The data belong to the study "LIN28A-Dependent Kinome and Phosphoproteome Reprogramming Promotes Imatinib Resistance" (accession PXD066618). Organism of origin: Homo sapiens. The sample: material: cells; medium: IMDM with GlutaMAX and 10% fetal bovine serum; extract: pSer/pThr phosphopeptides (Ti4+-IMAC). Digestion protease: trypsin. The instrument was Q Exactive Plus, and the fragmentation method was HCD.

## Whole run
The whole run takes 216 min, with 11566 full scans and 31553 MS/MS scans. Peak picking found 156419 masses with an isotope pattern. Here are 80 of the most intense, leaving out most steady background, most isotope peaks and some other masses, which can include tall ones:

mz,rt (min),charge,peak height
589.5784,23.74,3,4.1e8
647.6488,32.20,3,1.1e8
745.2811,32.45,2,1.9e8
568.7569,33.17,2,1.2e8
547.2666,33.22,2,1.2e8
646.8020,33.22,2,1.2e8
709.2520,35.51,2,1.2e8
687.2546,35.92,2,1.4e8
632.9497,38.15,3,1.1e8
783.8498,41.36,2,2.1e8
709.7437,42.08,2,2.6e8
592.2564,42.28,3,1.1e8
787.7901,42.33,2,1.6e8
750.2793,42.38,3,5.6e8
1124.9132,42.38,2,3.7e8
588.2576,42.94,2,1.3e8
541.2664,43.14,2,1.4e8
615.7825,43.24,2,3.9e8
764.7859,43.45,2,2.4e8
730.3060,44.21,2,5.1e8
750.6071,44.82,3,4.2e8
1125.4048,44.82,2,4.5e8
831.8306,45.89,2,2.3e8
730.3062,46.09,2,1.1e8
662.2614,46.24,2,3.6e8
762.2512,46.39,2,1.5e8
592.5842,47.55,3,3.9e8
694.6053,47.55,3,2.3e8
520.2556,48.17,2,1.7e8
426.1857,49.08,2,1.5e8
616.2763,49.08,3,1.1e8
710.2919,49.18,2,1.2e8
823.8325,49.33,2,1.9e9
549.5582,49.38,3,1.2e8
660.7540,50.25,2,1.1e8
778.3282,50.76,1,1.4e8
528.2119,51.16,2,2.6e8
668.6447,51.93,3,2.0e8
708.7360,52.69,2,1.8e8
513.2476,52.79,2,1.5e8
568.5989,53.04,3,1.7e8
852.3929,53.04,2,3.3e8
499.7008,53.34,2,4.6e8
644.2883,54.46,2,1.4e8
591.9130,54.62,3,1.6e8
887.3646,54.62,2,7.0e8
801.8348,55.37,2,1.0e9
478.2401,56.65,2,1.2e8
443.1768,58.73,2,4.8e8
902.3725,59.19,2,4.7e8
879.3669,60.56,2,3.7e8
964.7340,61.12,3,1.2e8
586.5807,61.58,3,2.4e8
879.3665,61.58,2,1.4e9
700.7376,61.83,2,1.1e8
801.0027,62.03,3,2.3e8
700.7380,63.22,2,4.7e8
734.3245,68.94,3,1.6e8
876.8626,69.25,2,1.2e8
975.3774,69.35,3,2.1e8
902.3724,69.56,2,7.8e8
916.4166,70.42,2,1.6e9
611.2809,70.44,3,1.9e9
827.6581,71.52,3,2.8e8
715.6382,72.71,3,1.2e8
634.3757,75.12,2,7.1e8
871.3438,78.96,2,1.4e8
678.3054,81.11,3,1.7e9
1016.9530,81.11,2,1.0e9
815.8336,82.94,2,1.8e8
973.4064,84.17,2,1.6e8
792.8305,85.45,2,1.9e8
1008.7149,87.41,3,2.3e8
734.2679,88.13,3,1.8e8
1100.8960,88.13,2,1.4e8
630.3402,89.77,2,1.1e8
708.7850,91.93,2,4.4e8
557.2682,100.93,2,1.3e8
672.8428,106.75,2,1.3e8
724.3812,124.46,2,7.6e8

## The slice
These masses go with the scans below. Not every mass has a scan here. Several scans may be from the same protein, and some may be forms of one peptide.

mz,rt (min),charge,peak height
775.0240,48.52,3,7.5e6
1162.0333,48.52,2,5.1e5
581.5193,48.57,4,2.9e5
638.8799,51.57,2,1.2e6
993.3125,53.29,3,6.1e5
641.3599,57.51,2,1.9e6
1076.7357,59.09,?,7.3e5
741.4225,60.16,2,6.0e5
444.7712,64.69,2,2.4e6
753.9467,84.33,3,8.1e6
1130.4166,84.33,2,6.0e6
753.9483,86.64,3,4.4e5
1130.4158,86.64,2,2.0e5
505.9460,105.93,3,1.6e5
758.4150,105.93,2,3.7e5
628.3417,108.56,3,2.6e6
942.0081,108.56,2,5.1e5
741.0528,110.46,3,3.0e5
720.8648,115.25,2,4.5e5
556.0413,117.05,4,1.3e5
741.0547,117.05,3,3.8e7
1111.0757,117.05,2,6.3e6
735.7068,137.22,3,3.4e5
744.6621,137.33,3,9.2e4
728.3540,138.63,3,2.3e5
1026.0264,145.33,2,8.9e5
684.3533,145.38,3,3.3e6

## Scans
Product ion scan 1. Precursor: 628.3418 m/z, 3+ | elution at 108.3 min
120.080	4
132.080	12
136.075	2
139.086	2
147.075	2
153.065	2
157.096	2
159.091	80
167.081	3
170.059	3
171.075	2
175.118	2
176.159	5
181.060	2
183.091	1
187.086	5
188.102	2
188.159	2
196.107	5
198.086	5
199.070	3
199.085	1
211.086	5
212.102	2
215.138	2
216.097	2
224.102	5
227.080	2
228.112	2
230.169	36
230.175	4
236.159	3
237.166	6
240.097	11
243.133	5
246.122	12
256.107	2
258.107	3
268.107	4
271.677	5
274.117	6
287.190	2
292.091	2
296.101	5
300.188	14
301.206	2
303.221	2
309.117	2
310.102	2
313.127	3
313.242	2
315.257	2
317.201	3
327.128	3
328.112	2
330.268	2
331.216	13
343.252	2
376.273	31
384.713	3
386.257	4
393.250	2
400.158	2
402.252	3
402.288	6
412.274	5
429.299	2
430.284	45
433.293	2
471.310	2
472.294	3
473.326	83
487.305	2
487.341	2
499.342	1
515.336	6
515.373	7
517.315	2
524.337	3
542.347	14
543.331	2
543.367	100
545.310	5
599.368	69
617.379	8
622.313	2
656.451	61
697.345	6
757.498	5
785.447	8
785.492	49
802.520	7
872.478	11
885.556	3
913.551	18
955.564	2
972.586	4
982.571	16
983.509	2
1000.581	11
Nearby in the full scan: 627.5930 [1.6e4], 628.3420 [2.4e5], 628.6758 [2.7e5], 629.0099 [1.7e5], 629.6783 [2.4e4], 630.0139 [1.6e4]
Top hit: (+229.16)-TVIIEQSWGS(+79.97)PK(+229.16) - almost certain, 99%
Source protein: 60 kDa heat shock protein, mitochondrial (HSPD1, P10809)
Peak labels: 376.273 is y1, 473.326 is y2, 237.166 is y2^2, 697.345 is y4, 331.216 is b1, 430.284 is b2, 543.367 is b3, 656.451 is b4, 785.492 is b5, 913.551 is b6, 1000.581 is b7, 542.347 is y3-98, 622.313 is y3-18, 271.677 is y3-98^2, 599.368 is y4-98, 300.188 is y4-98^2, 785.447 is y5-98, 872.478 is y6-98, 412.274 is b2-18, 982.571 is b7-18, 303.221 is a1, 402.288 is a2, 515.373 is a3, 757.498 is a5, 885.556 is a6, 972.586 is a7, 188.102 is QS-28 internal, 198.086 is QS-18 internal, 215.138 is IE-28 internal, 216.097 is QS internal, 240.097 is EQ-18 internal, 243.133 is IE internal, 246.122 is SW-28 internal, 256.107 is SW-18 internal, 258.107 is EQ internal, 274.117 is SW internal, 159.091 is Imm-W, 230.169 is intact tag

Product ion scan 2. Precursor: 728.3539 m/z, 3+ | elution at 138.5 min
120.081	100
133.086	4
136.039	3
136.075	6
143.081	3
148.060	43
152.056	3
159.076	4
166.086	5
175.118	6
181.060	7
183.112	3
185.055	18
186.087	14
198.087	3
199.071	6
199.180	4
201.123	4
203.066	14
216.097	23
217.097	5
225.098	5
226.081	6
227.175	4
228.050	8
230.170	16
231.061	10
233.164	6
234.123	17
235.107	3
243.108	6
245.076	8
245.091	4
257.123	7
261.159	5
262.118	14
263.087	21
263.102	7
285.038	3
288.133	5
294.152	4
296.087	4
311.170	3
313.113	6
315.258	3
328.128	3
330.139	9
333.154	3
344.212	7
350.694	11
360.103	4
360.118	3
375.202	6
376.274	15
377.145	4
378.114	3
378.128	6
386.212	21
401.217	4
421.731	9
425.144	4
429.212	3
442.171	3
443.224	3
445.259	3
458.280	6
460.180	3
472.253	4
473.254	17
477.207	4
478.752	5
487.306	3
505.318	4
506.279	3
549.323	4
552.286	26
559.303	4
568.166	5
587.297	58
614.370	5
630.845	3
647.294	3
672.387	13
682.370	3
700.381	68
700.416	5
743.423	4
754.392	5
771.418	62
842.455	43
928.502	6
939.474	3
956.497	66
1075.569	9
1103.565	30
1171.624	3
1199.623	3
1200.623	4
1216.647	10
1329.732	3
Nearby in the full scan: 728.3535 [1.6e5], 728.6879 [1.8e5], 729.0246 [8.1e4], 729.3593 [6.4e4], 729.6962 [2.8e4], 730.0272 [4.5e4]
Top hit: (+229.16)-NENLAANFLLSQNFDDE - almost certain, 99%
Source protein: UV excision repair protein RAD23 homolog A (RAD23A, P54725)
Peak labels: 148.060 is y1, 263.087 is y2, 378.114 is y3, 344.212 is b1, 473.254 is b2, 587.297 is b3, 700.381 is b4, 771.418 is b5, 842.455 is b6, 956.497 is b7, 1103.565 is b8, 1216.647 is b9, 1329.732 is b10, 245.076 is y2-18, 360.103 is y3-18, 682.370 is b4-18, 754.392 is b5-17, 939.474 is b7-17, 1199.623 is b9-17, 445.259 is a2, 559.303 is a3, 672.387 is a4, 743.423 is a5, 928.502 is a7, 1075.569 is a8, 143.081 is AA internal, 183.112 is LS-18 internal, 186.087 is AN internal, 198.087 is SQ-18 internal, 199.180 is LL-28 internal, 201.123 is LS internal, 203.066 is DD-28 internal, 216.097 is SQ internal, 227.175 is LL internal, 231.061 is DD internal, 233.164 is FL-28 internal, 234.123 is NF-28 internal, 235.107 is FD-28 internal, 243.108 is QN internal, 257.123 is AAN internal, 261.159 is FL internal, 262.118 is NF internal, 263.102 is FD internal, 330.139 is SQN internal, 333.154 is ANF internal, 375.202 is NFL internal, 377.145 is NFD internal, 378.128 is FDD internal, 443.224 is LSQN internal, 477.207 is SQNF internal, 120.081 is Imm-F, 230.170 is intact tag, 1200.623 is b9-17 M+1

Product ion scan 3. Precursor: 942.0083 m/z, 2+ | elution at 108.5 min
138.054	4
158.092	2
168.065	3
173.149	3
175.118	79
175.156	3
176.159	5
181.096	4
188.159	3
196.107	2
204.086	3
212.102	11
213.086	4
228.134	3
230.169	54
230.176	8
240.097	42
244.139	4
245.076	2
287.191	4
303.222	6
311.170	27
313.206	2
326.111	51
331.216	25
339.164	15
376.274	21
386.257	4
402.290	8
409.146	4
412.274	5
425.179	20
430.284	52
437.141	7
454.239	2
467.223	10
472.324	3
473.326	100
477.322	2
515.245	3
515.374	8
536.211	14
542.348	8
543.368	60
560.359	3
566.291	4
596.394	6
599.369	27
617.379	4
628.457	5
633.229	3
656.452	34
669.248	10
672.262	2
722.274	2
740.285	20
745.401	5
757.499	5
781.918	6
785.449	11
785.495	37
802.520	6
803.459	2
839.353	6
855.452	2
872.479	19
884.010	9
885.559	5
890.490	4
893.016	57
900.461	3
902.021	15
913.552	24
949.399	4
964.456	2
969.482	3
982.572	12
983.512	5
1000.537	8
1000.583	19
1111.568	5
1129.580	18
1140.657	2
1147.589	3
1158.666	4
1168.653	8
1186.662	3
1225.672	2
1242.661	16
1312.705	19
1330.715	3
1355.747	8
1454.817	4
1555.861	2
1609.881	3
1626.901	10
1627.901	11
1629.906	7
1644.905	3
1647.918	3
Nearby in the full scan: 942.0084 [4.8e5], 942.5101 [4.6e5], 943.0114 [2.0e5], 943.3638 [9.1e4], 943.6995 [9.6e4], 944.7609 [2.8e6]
Same neutral mass as scan 1, at another charge and at about the same time. Recurring here: that scan's b2, b3, b4, b5, b6, b7, y1 and y2.
Top hit: (+229.16)-TVIIEQSWGS(+79.97)PK(+229.16) - highly likely, 95%
Source protein: 60 kDa heat shock protein, mitochondrial (HSPD1, P10809)
Peak labels: 376.274 is y1, 473.326 is y2, 331.216 is b1, 430.284 is b2, 543.368 is b3, 656.452 is b4, 785.495 is b5, 913.552 is b6, 1000.583 is b7, 1186.662 is b8, 542.348 is y3-98, 599.369 is y4-98, 785.449 is y5-98, 872.479 is y6-98, 1000.537 is y7-98, 1129.580 is y8-98, 1242.661 is y9-98, 1355.747 is y10-98, 1454.817 is y11-98, 412.274 is b2-18, 982.572 is b7-18, 1168.653 is b8-18, 1225.672 is b9-18, 1312.705 is b10-98, 303.222 is a1, 402.290 is a2, 515.374 is a3, 628.457 is a4, 757.499 is a5, 885.559 is a6, 1158.666 is a8, 893.016 is prec-98^2, 230.169 is intact tag

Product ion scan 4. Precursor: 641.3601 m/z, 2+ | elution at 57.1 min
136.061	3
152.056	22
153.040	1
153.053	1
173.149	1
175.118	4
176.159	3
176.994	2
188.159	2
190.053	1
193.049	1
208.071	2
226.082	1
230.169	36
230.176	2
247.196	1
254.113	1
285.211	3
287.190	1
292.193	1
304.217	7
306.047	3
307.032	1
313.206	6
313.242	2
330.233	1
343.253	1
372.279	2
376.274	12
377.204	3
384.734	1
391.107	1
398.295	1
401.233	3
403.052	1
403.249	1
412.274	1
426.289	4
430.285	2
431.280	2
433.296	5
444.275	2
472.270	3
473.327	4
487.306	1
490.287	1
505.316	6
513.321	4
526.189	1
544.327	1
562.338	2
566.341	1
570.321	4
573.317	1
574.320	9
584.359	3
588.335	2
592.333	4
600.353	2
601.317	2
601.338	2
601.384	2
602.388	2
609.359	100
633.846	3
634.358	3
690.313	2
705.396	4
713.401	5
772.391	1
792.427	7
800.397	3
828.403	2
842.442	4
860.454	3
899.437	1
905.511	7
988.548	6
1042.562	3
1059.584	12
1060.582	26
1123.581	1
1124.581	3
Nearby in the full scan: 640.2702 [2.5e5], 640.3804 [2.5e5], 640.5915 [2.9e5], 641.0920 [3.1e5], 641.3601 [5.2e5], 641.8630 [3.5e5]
Top hit: (+229.16)-M(+15.99)LSAEEK(+229.16) - highly likely, 90%
Source protein: Hemoglobin fetal subunit beta (P02081, Bos taurus) (or a close relative), a common contaminant
Peak labels: 376.274 is y1, 505.316 is y2, 634.358 is y3, 705.396 is y4, 792.427 is y5, 905.511 is y6, 377.204 is b1, 490.287 is b2, 487.306 is y2-18, 426.289 is b2-64, 513.321 is b3-64, 584.359 is b4-64, 713.401 is b5-64, 842.442 is b6-64, 609.359 is prec-64^2, 230.169 is intact tag

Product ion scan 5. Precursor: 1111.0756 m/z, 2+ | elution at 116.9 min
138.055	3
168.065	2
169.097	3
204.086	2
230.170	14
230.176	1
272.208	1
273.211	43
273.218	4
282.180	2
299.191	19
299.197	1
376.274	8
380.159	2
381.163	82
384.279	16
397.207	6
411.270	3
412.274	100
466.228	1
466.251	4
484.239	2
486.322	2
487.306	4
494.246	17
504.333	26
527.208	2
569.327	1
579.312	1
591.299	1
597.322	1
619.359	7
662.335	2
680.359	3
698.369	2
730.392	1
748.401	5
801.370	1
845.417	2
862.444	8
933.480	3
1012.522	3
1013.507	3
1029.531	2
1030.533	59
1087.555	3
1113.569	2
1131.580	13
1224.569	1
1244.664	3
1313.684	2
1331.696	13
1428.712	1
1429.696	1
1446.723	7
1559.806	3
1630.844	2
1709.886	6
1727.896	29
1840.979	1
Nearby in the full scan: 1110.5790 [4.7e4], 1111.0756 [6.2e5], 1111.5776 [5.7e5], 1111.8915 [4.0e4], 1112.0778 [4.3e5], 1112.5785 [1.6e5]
Top hit: (+229.16)-C(+47.98)IPALDSLTPANEDQK(+229.16) - highly likely, 90%
Source protein: 60 kDa heat shock protein, mitochondrial (HSPD1, P10809)
Peak labels: 376.274 is y1, 504.333 is y2, 619.359 is y3, 748.401 is y4, 862.444 is y5, 933.480 is y6, 1030.533 is y7, 1131.580 is y8, 1244.664 is y9, 1331.696 is y10, 1446.723 is y11, 1559.806 is y12, 1630.844 is y13, 1727.896 is y14, 1840.979 is y15, 381.163 is b1, 494.246 is b2, 591.299 is b3, 662.335 is b4, 486.322 is y2-18, 487.306 is y2-17, 730.392 is y4-18, 845.417 is y5-17, 1012.522 is y7-18, 1013.507 is y7-17, 1113.569 is y8-18, 1313.684 is y10-18, 1428.712 is y11-18, 1429.696 is y11-17, 1709.886 is y14-18, 466.251 is a2, 169.097 is PA internal, 282.180 is IPA internal, 397.207 is PALD internal, 484.239 is PALDS internal, 527.208 is PANED internal, 597.322 is PALDSL internal, 230.170 is intact tag

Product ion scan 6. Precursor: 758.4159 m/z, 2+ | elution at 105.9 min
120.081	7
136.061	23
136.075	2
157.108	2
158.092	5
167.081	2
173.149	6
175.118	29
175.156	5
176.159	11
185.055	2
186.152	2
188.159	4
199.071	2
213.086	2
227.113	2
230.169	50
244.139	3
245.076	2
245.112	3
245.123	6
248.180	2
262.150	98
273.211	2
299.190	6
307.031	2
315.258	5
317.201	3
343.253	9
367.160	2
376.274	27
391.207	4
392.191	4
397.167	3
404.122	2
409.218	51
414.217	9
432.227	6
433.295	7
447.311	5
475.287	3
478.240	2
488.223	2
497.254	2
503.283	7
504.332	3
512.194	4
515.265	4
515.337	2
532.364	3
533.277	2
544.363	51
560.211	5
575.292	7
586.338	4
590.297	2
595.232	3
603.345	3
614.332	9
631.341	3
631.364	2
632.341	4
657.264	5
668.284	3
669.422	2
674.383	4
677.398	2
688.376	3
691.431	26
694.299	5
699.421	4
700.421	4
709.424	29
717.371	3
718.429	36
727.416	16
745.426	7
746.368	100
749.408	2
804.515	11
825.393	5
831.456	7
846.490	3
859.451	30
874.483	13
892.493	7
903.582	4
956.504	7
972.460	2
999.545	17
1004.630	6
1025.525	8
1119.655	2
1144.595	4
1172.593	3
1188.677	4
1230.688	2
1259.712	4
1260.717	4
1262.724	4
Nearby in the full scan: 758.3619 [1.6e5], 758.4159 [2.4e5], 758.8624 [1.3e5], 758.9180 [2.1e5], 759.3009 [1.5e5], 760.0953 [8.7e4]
Top hit: (+229.16)-S(+79.97)DTVLFPAK(+229.16) - almost certain, 99%
Source protein: Protein DBF4 homolog A (DBF4, Q9UBU7)
Peak labels: 376.274 is y1, 447.311 is y2, 544.363 is y3, 691.431 is y4, 804.515 is y5, 903.582 is y6, 1004.630 is y7, 1119.655 is y8, 397.167 is b1, 512.194 is b2, 825.393 is b5, 972.460 is b6, 414.217 is b2-98, 515.265 is b3-98, 595.232 is b3-18, 614.332 is b4-98, 694.299 is b4-18, 727.416 is b5-98, 874.483 is b6-98, 709.424 is prec-98^2, 749.408 is prec-18^2, 120.081 is Imm-F, 230.169 is intact tag

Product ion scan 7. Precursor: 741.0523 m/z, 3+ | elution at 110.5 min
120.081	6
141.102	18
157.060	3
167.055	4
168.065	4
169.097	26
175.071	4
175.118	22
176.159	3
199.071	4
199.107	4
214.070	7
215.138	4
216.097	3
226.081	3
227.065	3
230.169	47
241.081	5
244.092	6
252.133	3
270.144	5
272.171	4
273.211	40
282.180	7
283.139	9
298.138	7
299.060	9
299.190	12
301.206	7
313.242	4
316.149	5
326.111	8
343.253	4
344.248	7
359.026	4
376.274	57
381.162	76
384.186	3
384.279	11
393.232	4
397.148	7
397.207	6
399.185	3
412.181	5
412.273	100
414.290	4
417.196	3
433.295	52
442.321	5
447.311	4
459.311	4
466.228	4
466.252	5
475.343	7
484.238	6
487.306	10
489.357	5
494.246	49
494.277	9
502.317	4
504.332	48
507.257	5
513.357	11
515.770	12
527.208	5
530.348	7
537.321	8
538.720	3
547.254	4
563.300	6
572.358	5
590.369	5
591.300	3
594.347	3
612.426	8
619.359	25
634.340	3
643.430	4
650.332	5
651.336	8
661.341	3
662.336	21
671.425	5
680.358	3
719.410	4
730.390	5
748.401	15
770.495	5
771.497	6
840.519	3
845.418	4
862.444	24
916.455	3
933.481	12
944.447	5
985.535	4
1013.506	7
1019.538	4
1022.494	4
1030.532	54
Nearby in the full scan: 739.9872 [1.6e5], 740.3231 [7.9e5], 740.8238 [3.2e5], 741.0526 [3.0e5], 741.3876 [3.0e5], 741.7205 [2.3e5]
Same neutral mass as scan 5, in a different charge state, but 6 min earlier. Recurring here: that scan's b4, y1, y2, y3, y4, y5, y6 and y7.
Top hit: (+229.16)-C(+47.98)IPALDSLTPANEDQK(+229.16) - highly likely, 90%
Source protein: 60 kDa heat shock protein, mitochondrial (HSPD1, P10809)
Peak labels: 376.274 is y1, 504.332 is y2, 619.359 is y3, 748.401 is y4, 862.444 is y5, 933.481 is y6, 1030.532 is y7, 515.770 is y7^2, 381.162 is b1, 494.246 is b2, 591.300 is b3, 662.336 is b4, 487.306 is y2-17, 730.390 is y4-18, 845.418 is y5-17, 916.455 is y6-17, 1013.506 is y7-17, 507.257 is y7-17^2, 466.252 is a2, 563.300 is a3, 634.340 is a4, 252.133 is TPA-18 internal, 270.144 is TPA internal, 282.180 is IPA internal, 283.139 is PAN internal, 298.138 is LDS-18 internal, 316.149 is LDS internal, 384.186 is TPAN internal, 397.207 is PALD internal, 412.181 is PANE internal, 417.196 is DSLT internal, 484.238 is PALDS internal, 527.208 is PANED internal, 230.169 is intact tag

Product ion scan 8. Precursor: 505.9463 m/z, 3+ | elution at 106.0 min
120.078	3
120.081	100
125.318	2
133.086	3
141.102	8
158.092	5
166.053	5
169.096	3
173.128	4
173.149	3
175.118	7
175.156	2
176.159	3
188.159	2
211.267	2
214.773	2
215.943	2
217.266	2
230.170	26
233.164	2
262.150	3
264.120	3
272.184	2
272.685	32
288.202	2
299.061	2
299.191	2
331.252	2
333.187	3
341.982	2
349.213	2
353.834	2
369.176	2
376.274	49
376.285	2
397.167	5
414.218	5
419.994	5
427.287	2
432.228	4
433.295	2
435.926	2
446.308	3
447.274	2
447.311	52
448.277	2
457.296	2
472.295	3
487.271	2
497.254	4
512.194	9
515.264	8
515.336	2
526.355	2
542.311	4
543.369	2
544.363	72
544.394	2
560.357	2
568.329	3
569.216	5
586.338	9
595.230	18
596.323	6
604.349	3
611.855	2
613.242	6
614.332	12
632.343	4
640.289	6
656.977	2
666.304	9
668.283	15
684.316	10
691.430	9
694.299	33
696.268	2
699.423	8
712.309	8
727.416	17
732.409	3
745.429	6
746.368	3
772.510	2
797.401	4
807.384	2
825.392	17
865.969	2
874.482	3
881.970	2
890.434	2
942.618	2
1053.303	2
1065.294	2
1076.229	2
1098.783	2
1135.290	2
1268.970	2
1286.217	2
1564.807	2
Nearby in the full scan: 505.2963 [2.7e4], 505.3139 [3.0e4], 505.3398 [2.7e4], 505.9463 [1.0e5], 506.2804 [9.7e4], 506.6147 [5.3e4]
The same neutral mass as scan 6, at another charge and at about the same time. Recurring here: that scan's b1, b2, b5, y1, y2, y3 and y4.
Top hit: (+229.16)-S(+79.97)DTVLFPAK(+229.16) - almost certain, 99%
Source protein: Protein DBF4 homolog A (DBF4, Q9UBU7)
Peak labels: 376.274 is y1, 447.311 is y2, 544.363 is y3, 272.685 is y3^2, 691.430 is y4, 397.167 is b1, 512.194 is b2, 613.242 is b3, 712.309 is b4, 825.392 is b5, 526.355 is y3-18, 414.218 is b2-98, 515.264 is b3-98, 595.230 is b3-18, 614.332 is b4-98, 694.299 is b4-18, 727.416 is b5-98, 807.384 is b5-18, 874.482 is b6-98, 369.176 is a1, 684.316 is a4, 797.401 is a5, 141.102 is PA-28 internal, 169.096 is PA internal, 120.081 is Imm-F, 230.170 is intact tag

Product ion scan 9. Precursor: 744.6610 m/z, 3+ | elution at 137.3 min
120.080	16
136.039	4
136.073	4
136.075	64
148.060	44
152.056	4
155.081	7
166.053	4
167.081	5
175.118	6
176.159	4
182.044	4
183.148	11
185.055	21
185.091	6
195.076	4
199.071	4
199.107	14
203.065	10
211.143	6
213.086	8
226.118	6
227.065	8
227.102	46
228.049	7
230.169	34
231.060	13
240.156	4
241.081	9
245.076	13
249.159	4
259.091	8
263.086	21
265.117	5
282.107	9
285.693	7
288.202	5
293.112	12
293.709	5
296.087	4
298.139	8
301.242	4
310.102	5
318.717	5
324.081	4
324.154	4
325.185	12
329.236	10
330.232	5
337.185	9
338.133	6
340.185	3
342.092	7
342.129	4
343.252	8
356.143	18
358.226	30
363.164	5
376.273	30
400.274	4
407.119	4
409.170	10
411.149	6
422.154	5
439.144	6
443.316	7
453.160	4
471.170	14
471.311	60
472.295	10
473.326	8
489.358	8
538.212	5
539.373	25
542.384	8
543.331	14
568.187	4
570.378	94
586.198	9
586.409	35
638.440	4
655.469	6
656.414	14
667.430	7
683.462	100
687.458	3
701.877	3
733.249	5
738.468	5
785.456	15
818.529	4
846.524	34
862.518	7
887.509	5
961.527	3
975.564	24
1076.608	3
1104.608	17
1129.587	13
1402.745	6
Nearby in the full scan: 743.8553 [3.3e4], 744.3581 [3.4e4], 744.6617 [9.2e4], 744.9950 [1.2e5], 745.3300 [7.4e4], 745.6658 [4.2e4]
Top hit: (+229.16)-QLVIYEEIS(+79.97)DPEEDDE - almost certain, 99%
Source protein: Protein SSX1 (SSX1, Q16384) (or a close relative)
Peak labels: 148.060 is y1, 263.086 is y2, 733.249 is y6, 358.226 is b1, 471.311 is b2, 570.378 is b3, 683.462 is b4, 846.524 is b5, 975.564 is b6, 1104.608 is b7, 245.076 is y2-18, 330.232 is a1, 443.316 is a2, 542.384 is a3, 655.469 is a4, 818.529 is a5, 1076.608 is a7, 185.091 is DP-28 internal, 199.107 is PE-28 internal, 203.065 is DD-28 internal, 213.086 is DP internal, 227.102 is PE internal, 231.060 is DD internal, 241.081 is EE-18 internal, 259.091 is EE internal, 265.117 is YE-28 internal, 293.112 is YE internal, 338.133 is PEE-18 internal, 342.129 is DPE internal, 356.143 is PEE internal, 422.154 is YEE internal, 471.170 is DPEE internal, 586.198 is PEEDD internal, 136.075 is Imm-Y, 230.169 is intact tag

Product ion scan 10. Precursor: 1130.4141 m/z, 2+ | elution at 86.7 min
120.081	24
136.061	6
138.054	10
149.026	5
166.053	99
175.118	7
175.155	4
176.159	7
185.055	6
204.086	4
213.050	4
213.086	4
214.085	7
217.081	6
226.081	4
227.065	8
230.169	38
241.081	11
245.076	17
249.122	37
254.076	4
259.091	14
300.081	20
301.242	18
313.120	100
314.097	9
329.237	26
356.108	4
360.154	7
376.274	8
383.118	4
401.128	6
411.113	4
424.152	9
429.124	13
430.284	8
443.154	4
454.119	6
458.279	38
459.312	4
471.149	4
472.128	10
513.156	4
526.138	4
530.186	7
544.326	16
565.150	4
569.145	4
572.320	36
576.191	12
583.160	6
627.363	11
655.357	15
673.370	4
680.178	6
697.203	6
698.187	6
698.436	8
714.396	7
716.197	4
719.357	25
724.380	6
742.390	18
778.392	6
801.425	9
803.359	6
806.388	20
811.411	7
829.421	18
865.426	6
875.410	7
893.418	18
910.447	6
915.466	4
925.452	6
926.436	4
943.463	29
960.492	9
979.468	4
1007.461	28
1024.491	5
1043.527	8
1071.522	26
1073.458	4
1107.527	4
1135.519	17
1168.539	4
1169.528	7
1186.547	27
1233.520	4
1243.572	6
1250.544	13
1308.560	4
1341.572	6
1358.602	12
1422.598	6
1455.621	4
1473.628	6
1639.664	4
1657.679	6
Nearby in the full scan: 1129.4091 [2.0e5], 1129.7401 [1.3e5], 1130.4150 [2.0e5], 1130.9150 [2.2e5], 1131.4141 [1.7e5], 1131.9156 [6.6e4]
Top hit: (+229.16)-VENM(+15.99)SSNQDGNDS(+79.97)DEFM(+15.99) - almost certain, 99%
Source protein: Coiled-coil domain-containing protein 25 (CCDC25, Q86WR0)
Peak labels: 166.053 is y1, 313.120 is y2, 329.237 is b1, 458.279 is b2, 572.320 is b3, 719.357 is b4, 806.388 is b5, 893.418 is b6, 1007.461 is b7, 1135.519 is b8, 1250.544 is b9, 249.122 is y2-64, 424.152 is y3-18, 655.357 is b4-64, 742.390 is b5-64, 829.421 is b6-64, 875.410 is b6-18, 943.463 is b7-64, 1071.522 is b8-64, 1186.547 is b9-64, 1233.520 is b9-17, 1243.572 is b10-64, 301.242 is a1, 430.284 is a2, 544.326 is a3, 778.392 is a5, 865.426 is a6, 979.468 is a7, 1107.527 is a8, 217.081 is DE-28 internal, 227.065 is DE-18 internal, 245.076 is DE internal, 120.081 is Imm-F, 230.169 is intact tag

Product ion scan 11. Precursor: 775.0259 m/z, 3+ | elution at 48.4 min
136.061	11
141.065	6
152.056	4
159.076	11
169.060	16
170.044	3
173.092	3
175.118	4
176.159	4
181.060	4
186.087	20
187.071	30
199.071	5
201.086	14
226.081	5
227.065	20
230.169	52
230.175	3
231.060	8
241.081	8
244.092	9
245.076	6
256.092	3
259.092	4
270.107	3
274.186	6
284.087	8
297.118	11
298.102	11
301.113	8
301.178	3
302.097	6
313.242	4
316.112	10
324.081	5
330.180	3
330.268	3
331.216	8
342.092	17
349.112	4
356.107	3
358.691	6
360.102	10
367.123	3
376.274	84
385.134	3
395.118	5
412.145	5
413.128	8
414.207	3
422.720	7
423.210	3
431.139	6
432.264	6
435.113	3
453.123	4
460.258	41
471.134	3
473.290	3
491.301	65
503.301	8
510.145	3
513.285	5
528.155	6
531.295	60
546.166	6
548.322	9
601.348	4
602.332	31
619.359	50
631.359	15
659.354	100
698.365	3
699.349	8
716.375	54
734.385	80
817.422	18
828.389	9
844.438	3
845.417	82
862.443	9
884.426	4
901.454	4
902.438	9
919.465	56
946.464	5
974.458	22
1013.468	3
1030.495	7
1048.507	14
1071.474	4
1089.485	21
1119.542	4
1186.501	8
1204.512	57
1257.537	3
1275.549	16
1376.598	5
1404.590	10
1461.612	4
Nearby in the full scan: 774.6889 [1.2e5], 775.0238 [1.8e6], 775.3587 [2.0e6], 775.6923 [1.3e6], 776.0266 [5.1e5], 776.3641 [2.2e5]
Top hit: (+229.16)-TEAQGEEDDAEGQDQDK(+229.16) - almost certain, 99%
Source protein: Isoform 2 of AP-3 complex subunit delta-1 (AP3D1, O14617-2) (or a close relative)
Peak labels: 376.274 is y1, 491.301 is y2, 619.359 is y3, 734.385 is y4, 862.443 is y5, 919.465 is y6, 1048.507 is y7, 1119.542 is y8, 331.216 is b1, 460.258 is b2, 531.295 is b3, 659.354 is b4, 716.375 is b5, 845.417 is b6, 974.458 is b7, 1089.485 is b8, 1204.512 is b9, 1275.549 is b10, 1404.590 is b11, 1461.612 is b12, 473.290 is y2-18, 601.348 is y3-18, 602.332 is y3-17, 301.178 is y3-18^2, 358.691 is y4-18^2, 844.438 is y5-18, 422.720 is y5-18^2, 423.210 is y5-17^2, 901.454 is y6-18, 902.438 is y6-17, 1030.495 is y7-18, 513.285 is b3-18, 698.365 is b5-18, 699.349 is b5-17, 828.389 is b6-17, 1071.474 is b8-18, 1186.501 is b9-18, 1257.537 is b10-18, 432.264 is a2, 503.301 is a3, 631.359 is a4, 817.422 is a6, 946.464 is a7, 1376.598 is a11, 159.076 is GE-28 internal, 169.060 is GE-18 internal, 173.092 is EA-28 internal, 186.087 is QG internal, 187.071 is GE internal, 201.086 is EA internal, 227.065 is ED-18 internal, 231.060 is DD internal, 241.081 is EE-18 internal, 244.092 is QD internal, 245.076 is ED internal, 259.092 is EE internal, 298.102 is GEE-18 internal, 301.113 is GQD internal, 302.097 is DDA internal, 316.112 is GEE internal, 342.092 is EDD-18 internal, 360.102 is EDD internal, 431.139 is GEED internal, 230.169 is intact tag

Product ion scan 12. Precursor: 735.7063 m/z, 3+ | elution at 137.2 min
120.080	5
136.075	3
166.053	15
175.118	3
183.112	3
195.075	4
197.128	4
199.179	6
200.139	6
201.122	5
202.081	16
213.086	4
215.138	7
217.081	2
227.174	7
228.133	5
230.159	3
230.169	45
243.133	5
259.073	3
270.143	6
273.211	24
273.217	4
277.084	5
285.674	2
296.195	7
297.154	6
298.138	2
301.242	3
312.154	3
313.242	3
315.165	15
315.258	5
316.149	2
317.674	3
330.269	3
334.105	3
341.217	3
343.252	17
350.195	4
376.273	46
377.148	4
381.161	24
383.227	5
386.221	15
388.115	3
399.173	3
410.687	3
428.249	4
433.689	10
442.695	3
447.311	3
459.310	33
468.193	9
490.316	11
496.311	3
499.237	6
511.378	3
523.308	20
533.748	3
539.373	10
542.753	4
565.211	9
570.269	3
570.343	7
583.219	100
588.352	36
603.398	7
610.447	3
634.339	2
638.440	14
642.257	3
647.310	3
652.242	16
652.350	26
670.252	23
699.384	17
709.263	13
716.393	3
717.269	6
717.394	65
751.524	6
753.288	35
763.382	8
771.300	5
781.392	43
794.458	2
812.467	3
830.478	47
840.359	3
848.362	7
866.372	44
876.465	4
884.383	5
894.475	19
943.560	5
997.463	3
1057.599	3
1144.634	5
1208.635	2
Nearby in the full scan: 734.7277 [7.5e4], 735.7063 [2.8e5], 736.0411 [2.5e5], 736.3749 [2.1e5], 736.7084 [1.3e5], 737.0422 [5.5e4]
Top hit: (+229.16)-C(+47.98)SDSTLLSNLLEEM(+15.99)K(+229.16) - highly likely, 90%
Source protein: Isoform 2 of AP-3 complex subunit delta-1 (AP3D1, O14617-2) (or a close relative)
Peak labels: 376.273 is y1, 523.308 is y2, 652.350 is y3, 781.392 is y4, 894.475 is y5, 1208.635 is y8, 381.161 is b1, 468.193 is b2, 583.219 is b3, 670.252 is b4, 771.300 is b5, 884.383 is b6, 997.463 is b7, 459.310 is y2-64, 588.352 is y3-64, 634.339 is y3-18, 317.674 is y3-18^2, 717.394 is y4-64, 763.382 is y4-18, 830.478 is y5-64, 876.465 is y5-18, 943.560 is y6-64, 1057.599 is y7-64, 1144.634 is y8-64, 565.211 is b3-18, 652.242 is b4-18, 753.288 is b5-18, 866.372 is b6-18, 642.257 is a4, 183.112 is LS-18 internal, 197.128 is TL-18 internal, 199.179 is LL-28 internal, 200.139 is NL-28 internal, 201.122 is LS internal, 202.081 is SN internal, 215.138 is TL internal, 227.174 is LL internal, 228.133 is NL internal, 243.133 is LE internal, 259.073 is EM(+15.99)-18 internal, 277.084 is EM(+15.99) internal, 297.154 is LSN-18 internal, 315.165 is LSN internal, 341.217 is NLL internal, 428.249 is LLSN internal, 230.169 is intact tag

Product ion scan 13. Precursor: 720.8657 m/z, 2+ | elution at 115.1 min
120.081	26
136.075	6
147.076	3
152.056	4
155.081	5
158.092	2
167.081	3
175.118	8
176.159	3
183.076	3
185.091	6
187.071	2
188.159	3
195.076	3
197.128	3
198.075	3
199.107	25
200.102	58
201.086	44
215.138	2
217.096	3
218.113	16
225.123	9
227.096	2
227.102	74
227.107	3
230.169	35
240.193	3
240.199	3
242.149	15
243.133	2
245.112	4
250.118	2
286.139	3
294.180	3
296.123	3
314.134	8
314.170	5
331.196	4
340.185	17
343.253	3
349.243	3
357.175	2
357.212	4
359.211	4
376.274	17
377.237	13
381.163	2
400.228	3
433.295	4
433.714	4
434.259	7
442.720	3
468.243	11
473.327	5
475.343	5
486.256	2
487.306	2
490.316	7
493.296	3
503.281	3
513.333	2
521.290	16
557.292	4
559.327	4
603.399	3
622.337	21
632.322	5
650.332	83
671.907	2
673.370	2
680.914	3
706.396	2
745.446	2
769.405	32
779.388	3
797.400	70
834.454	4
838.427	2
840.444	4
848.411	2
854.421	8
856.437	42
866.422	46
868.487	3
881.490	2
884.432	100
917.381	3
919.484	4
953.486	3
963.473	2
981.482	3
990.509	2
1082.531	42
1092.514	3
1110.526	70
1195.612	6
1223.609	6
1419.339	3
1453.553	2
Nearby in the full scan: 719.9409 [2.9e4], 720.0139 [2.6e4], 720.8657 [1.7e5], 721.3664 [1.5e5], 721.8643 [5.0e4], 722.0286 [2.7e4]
Top hit: (+229.16)-FGSEFSPELQA - almost certain, 99%
Source protein: Hemoglobin fetal subunit beta (P02081, Bos taurus) (or a close relative), a common contaminant
Peak labels: 218.113 is y2, 331.196 is y3, 557.292 is y5, 377.237 is b1, 434.259 is b2, 521.290 is b3, 650.332 is b4, 797.400 is b5, 884.432 is b6, 981.482 is b7, 1110.526 is b8, 1223.609 is b9, 200.102 is y2-18, 201.086 is y2-17, 314.170 is y3-17, 503.281 is b3-18, 632.322 is b4-18, 779.388 is b5-18, 866.422 is b6-18, 963.473 is b7-18, 1092.514 is b8-18, 349.243 is a1, 493.296 is a3, 622.337 is a4, 769.405 is a5, 856.437 is a6, 953.486 is a7, 1082.531 is a8, 1195.612 is a9, 167.081 is SP-18 internal, 185.091 is SP internal, 199.107 is PE-28 internal, 215.138 is EL-28 internal, 225.123 is EL-18 internal, 227.102 is PE internal, 242.149 is LQ internal, 243.133 is EL internal, 296.123 is SPE-18 internal, 314.134 is SPE internal, 340.185 is PEL internal, 468.243 is PELQ internal, 120.081 is Imm-F, 230.169 is intact tag

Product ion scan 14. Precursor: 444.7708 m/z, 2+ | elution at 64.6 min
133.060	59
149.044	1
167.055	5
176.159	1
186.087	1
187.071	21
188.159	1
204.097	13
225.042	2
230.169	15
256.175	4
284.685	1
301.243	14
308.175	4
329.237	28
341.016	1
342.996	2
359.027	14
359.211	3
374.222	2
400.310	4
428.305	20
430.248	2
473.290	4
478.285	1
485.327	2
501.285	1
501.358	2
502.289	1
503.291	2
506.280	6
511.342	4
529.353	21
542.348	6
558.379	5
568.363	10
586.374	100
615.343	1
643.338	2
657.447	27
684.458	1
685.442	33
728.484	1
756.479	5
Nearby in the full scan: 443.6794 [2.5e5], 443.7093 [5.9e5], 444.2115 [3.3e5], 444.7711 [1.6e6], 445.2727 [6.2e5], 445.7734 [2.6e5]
Top hit: (+229.16)-VVTGVAN - almost certain, 99%
Source protein: Hemoglobin fetal subunit beta (P02081, Bos taurus) (or a close relative), a common contaminant
Peak labels: 133.060 is y1, 204.097 is y2, 329.237 is b1, 428.305 is b2, 529.353 is b3, 586.374 is b4, 685.442 is b5, 756.479 is b6, 186.087 is y2-18, 187.071 is y2-17, 511.342 is b3-18, 568.363 is b4-18, 301.243 is a1, 400.310 is a2, 501.358 is a3, 558.379 is a4, 657.447 is a5, 728.484 is a6, 230.169 is intact tag

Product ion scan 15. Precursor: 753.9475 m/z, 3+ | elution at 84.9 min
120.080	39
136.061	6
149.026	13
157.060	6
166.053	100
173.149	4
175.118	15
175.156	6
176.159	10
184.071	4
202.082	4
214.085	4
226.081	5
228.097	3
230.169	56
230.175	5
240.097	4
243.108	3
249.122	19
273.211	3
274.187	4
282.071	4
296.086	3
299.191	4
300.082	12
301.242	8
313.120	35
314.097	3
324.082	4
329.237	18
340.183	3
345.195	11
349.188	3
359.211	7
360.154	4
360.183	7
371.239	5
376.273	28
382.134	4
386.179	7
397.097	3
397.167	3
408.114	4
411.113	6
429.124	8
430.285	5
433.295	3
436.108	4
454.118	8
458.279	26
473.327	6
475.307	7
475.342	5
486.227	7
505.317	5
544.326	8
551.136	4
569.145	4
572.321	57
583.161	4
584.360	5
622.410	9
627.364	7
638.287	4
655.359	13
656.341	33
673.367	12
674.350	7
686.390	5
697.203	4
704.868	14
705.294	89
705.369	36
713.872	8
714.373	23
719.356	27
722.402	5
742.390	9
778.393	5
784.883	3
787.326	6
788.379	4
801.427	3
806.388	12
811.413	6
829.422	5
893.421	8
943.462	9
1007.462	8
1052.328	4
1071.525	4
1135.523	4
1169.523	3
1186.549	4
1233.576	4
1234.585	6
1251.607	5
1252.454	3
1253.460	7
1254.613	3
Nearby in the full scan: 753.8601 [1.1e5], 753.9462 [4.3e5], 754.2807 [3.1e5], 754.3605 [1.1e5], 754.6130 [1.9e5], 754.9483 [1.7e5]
Same neutral mass as scan 10, in a different charge state, but 2 min earlier. Shared peaks include that scan's b3, b4, b5, b6, b7, b8, y1 and y2.
Top hit: (+229.16)-VENM(+15.99)SSNQDGNDS(+79.97)DEFM(+15.99) - almost certain, 99%
Source protein: Coiled-coil domain-containing protein 25 (CCDC25, Q86WR0)
Peak labels: 166.053 is y1, 313.120 is y2, 329.237 is b1, 458.279 is b2, 572.321 is b3, 719.356 is b4, 806.388 is b5, 893.421 is b6, 1007.462 is b7, 1135.523 is b8, 249.122 is y2-64, 655.359 is b4-64, 742.390 is b5-64, 788.379 is b5-18, 829.422 is b6-64, 943.462 is b7-64, 1071.525 is b8-64, 1186.549 is b9-64, 301.242 is a1, 430.285 is a2, 544.326 is a3, 778.393 is a5, 120.080 is Imm-F, 230.169 is intact tag

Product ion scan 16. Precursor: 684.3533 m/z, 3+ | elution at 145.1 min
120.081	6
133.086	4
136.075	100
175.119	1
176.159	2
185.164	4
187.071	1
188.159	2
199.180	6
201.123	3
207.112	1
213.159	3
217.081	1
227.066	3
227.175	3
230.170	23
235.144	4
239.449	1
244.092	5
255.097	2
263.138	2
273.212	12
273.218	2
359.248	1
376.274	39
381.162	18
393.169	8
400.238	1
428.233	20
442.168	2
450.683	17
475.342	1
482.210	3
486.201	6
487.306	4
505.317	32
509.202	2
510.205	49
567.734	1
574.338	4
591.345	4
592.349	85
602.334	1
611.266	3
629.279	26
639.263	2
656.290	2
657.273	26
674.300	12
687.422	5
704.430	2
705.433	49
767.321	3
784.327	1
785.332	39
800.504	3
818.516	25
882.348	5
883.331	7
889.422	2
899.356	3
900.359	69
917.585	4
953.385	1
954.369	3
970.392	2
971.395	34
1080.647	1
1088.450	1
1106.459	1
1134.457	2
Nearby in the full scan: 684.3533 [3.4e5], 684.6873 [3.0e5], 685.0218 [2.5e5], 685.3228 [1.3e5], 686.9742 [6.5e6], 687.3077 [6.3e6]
Top hit: (+229.16)-C(+47.98)EFQDAYVLLSEK(+229.16) - highly likely, 90%
Source protein: 60 kDa heat shock protein, mitochondrial (HSPD1, P10809)
Peak labels: 376.274 is y1, 505.317 is y2, 592.349 is y3, 705.433 is y4, 818.516 is y5, 917.585 is y6, 1080.647 is y7, 381.162 is b1, 510.205 is b2, 657.273 is b3, 785.332 is b4, 900.359 is b5, 971.395 is b6, 1134.457 is b7, 359.248 is y1-17, 487.306 is y2-18, 574.338 is y3-18, 687.422 is y4-18, 800.504 is y5-18, 639.263 is b3-18, 767.321 is b4-18, 882.348 is b5-18, 883.331 is b5-17, 953.385 is b6-18, 954.369 is b6-17, 482.210 is a2, 629.279 is a3, 1106.459 is a7, 185.164 is VL-28 internal, 187.071 is DA internal, 199.180 is LL-28 internal, 201.123 is LS internal, 213.159 is VL internal, 217.081 is SE internal, 227.175 is LL internal, 235.144 is YV-28 internal, 244.092 is QD internal, 263.138 is YV internal, 120.081 is Imm-F, 136.075 is Imm-Y, 230.170 is intact tag

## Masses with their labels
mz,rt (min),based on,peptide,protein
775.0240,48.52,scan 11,(+229.16)-TEAQGEEDDAEGQDQDK(+229.16),AP3D1 (or a close relative)
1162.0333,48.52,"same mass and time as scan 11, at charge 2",(+229.16)-TEAQGEEDDAEGQDQDK(+229.16),AP3D1 (or a close relative)
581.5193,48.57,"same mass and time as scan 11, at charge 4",(+229.16)-TEAQGEEDDAEGQDQDK(+229.16),AP3D1 (or a close relative)
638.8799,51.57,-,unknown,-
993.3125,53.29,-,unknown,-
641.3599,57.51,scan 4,(+229.16)-M(+15.99)LSAEEK(+229.16),"Hemoglobin fetal subunit beta (P02081) of Bos taurus (or a close relative), a contaminant"
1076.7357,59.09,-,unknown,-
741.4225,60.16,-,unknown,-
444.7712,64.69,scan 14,(+229.16)-VVTGVAN,"Hemoglobin fetal subunit beta (P02081) of Bos taurus (or a close relative), a contaminant"
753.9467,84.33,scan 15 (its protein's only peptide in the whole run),(+229.16)-VENM(+15.99)SSNQDGNDS(+79.97)DEFM(+15.99),CCDC25 (rests on one peptide)
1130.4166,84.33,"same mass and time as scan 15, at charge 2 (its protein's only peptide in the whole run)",(+229.16)-VENM(+15.99)SSNQDGNDS(+79.97)DEFM(+15.99),CCDC25 (rests on one peptide)
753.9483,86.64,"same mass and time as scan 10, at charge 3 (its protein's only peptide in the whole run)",(+229.16)-VENM(+15.99)SSNQDGNDS(+79.97)DEFM(+15.99),CCDC25 (rests on one peptide)
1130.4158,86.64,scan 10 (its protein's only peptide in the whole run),(+229.16)-VENM(+15.99)SSNQDGNDS(+79.97)DEFM(+15.99),CCDC25 (rests on one peptide)
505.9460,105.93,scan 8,(+229.16)-S(+79.97)DTVLFPAK(+229.16),DBF4
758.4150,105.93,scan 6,(+229.16)-S(+79.97)DTVLFPAK(+229.16),DBF4
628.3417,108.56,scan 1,(+229.16)-TVIIEQSWGS(+79.97)PK(+229.16),HSPD1
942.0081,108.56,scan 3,(+229.16)-TVIIEQSWGS(+79.97)PK(+229.16),HSPD1
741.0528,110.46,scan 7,(+229.16)-C(+47.98)IPALDSLTPANEDQK(+229.16),HSPD1
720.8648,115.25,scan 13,(+229.16)-FGSEFSPELQA,"Hemoglobin fetal subunit beta (P02081) of Bos taurus (or a close relative), a contaminant"
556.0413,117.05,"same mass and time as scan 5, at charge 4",(+229.16)-C(+47.98)IPALDSLTPANEDQK(+229.16),HSPD1
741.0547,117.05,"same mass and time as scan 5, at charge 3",(+229.16)-C(+47.98)IPALDSLTPANEDQK(+229.16),HSPD1
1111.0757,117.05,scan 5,(+229.16)-C(+47.98)IPALDSLTPANEDQK(+229.16),HSPD1
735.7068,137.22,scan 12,(+229.16)-C(+47.98)SDSTLLSNLLEEM(+15.99)K(+229.16),AP3D1 (or a close relative)
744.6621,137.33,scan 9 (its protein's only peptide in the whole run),(+229.16)-QLVIYEEIS(+79.97)DPEEDDE,SSX1 (or a close relative) (rests on one peptide)
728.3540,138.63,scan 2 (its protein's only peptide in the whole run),(+229.16)-NENLAANFLLSQNFDDE,RAD23A (rests on one peptide)
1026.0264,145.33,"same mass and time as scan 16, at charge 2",(+229.16)-C(+47.98)EFQDAYVLLSEK(+229.16),HSPD1
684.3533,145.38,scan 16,(+229.16)-C(+47.98)EFQDAYVLLSEK(+229.16),HSPD1

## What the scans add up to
- Scans 1, 3, 5, 7 and 16: 3 peptides of 60 kDa heat shock protein, mitochondrial (HSPD1, P10809). These scans cover residues 61-72, 237-249 and 447-462 of its 573 residues.
- Scans 4, 13 and 14: 3 peptides of Hemoglobin fetal subunit beta (P02081, Bos taurus), a common contaminant. These scans cover residues 1-7, 117-127 and 132-138 of its 145 residues.
- Scans 11 and 12: 2 peptides of Isoform 2 of AP-3 complex subunit delta-1 (AP3D1, O14617-2). These scans cover residues 810-826 and 1092-1106 of its 1112 residues. Each could also come from a close relative.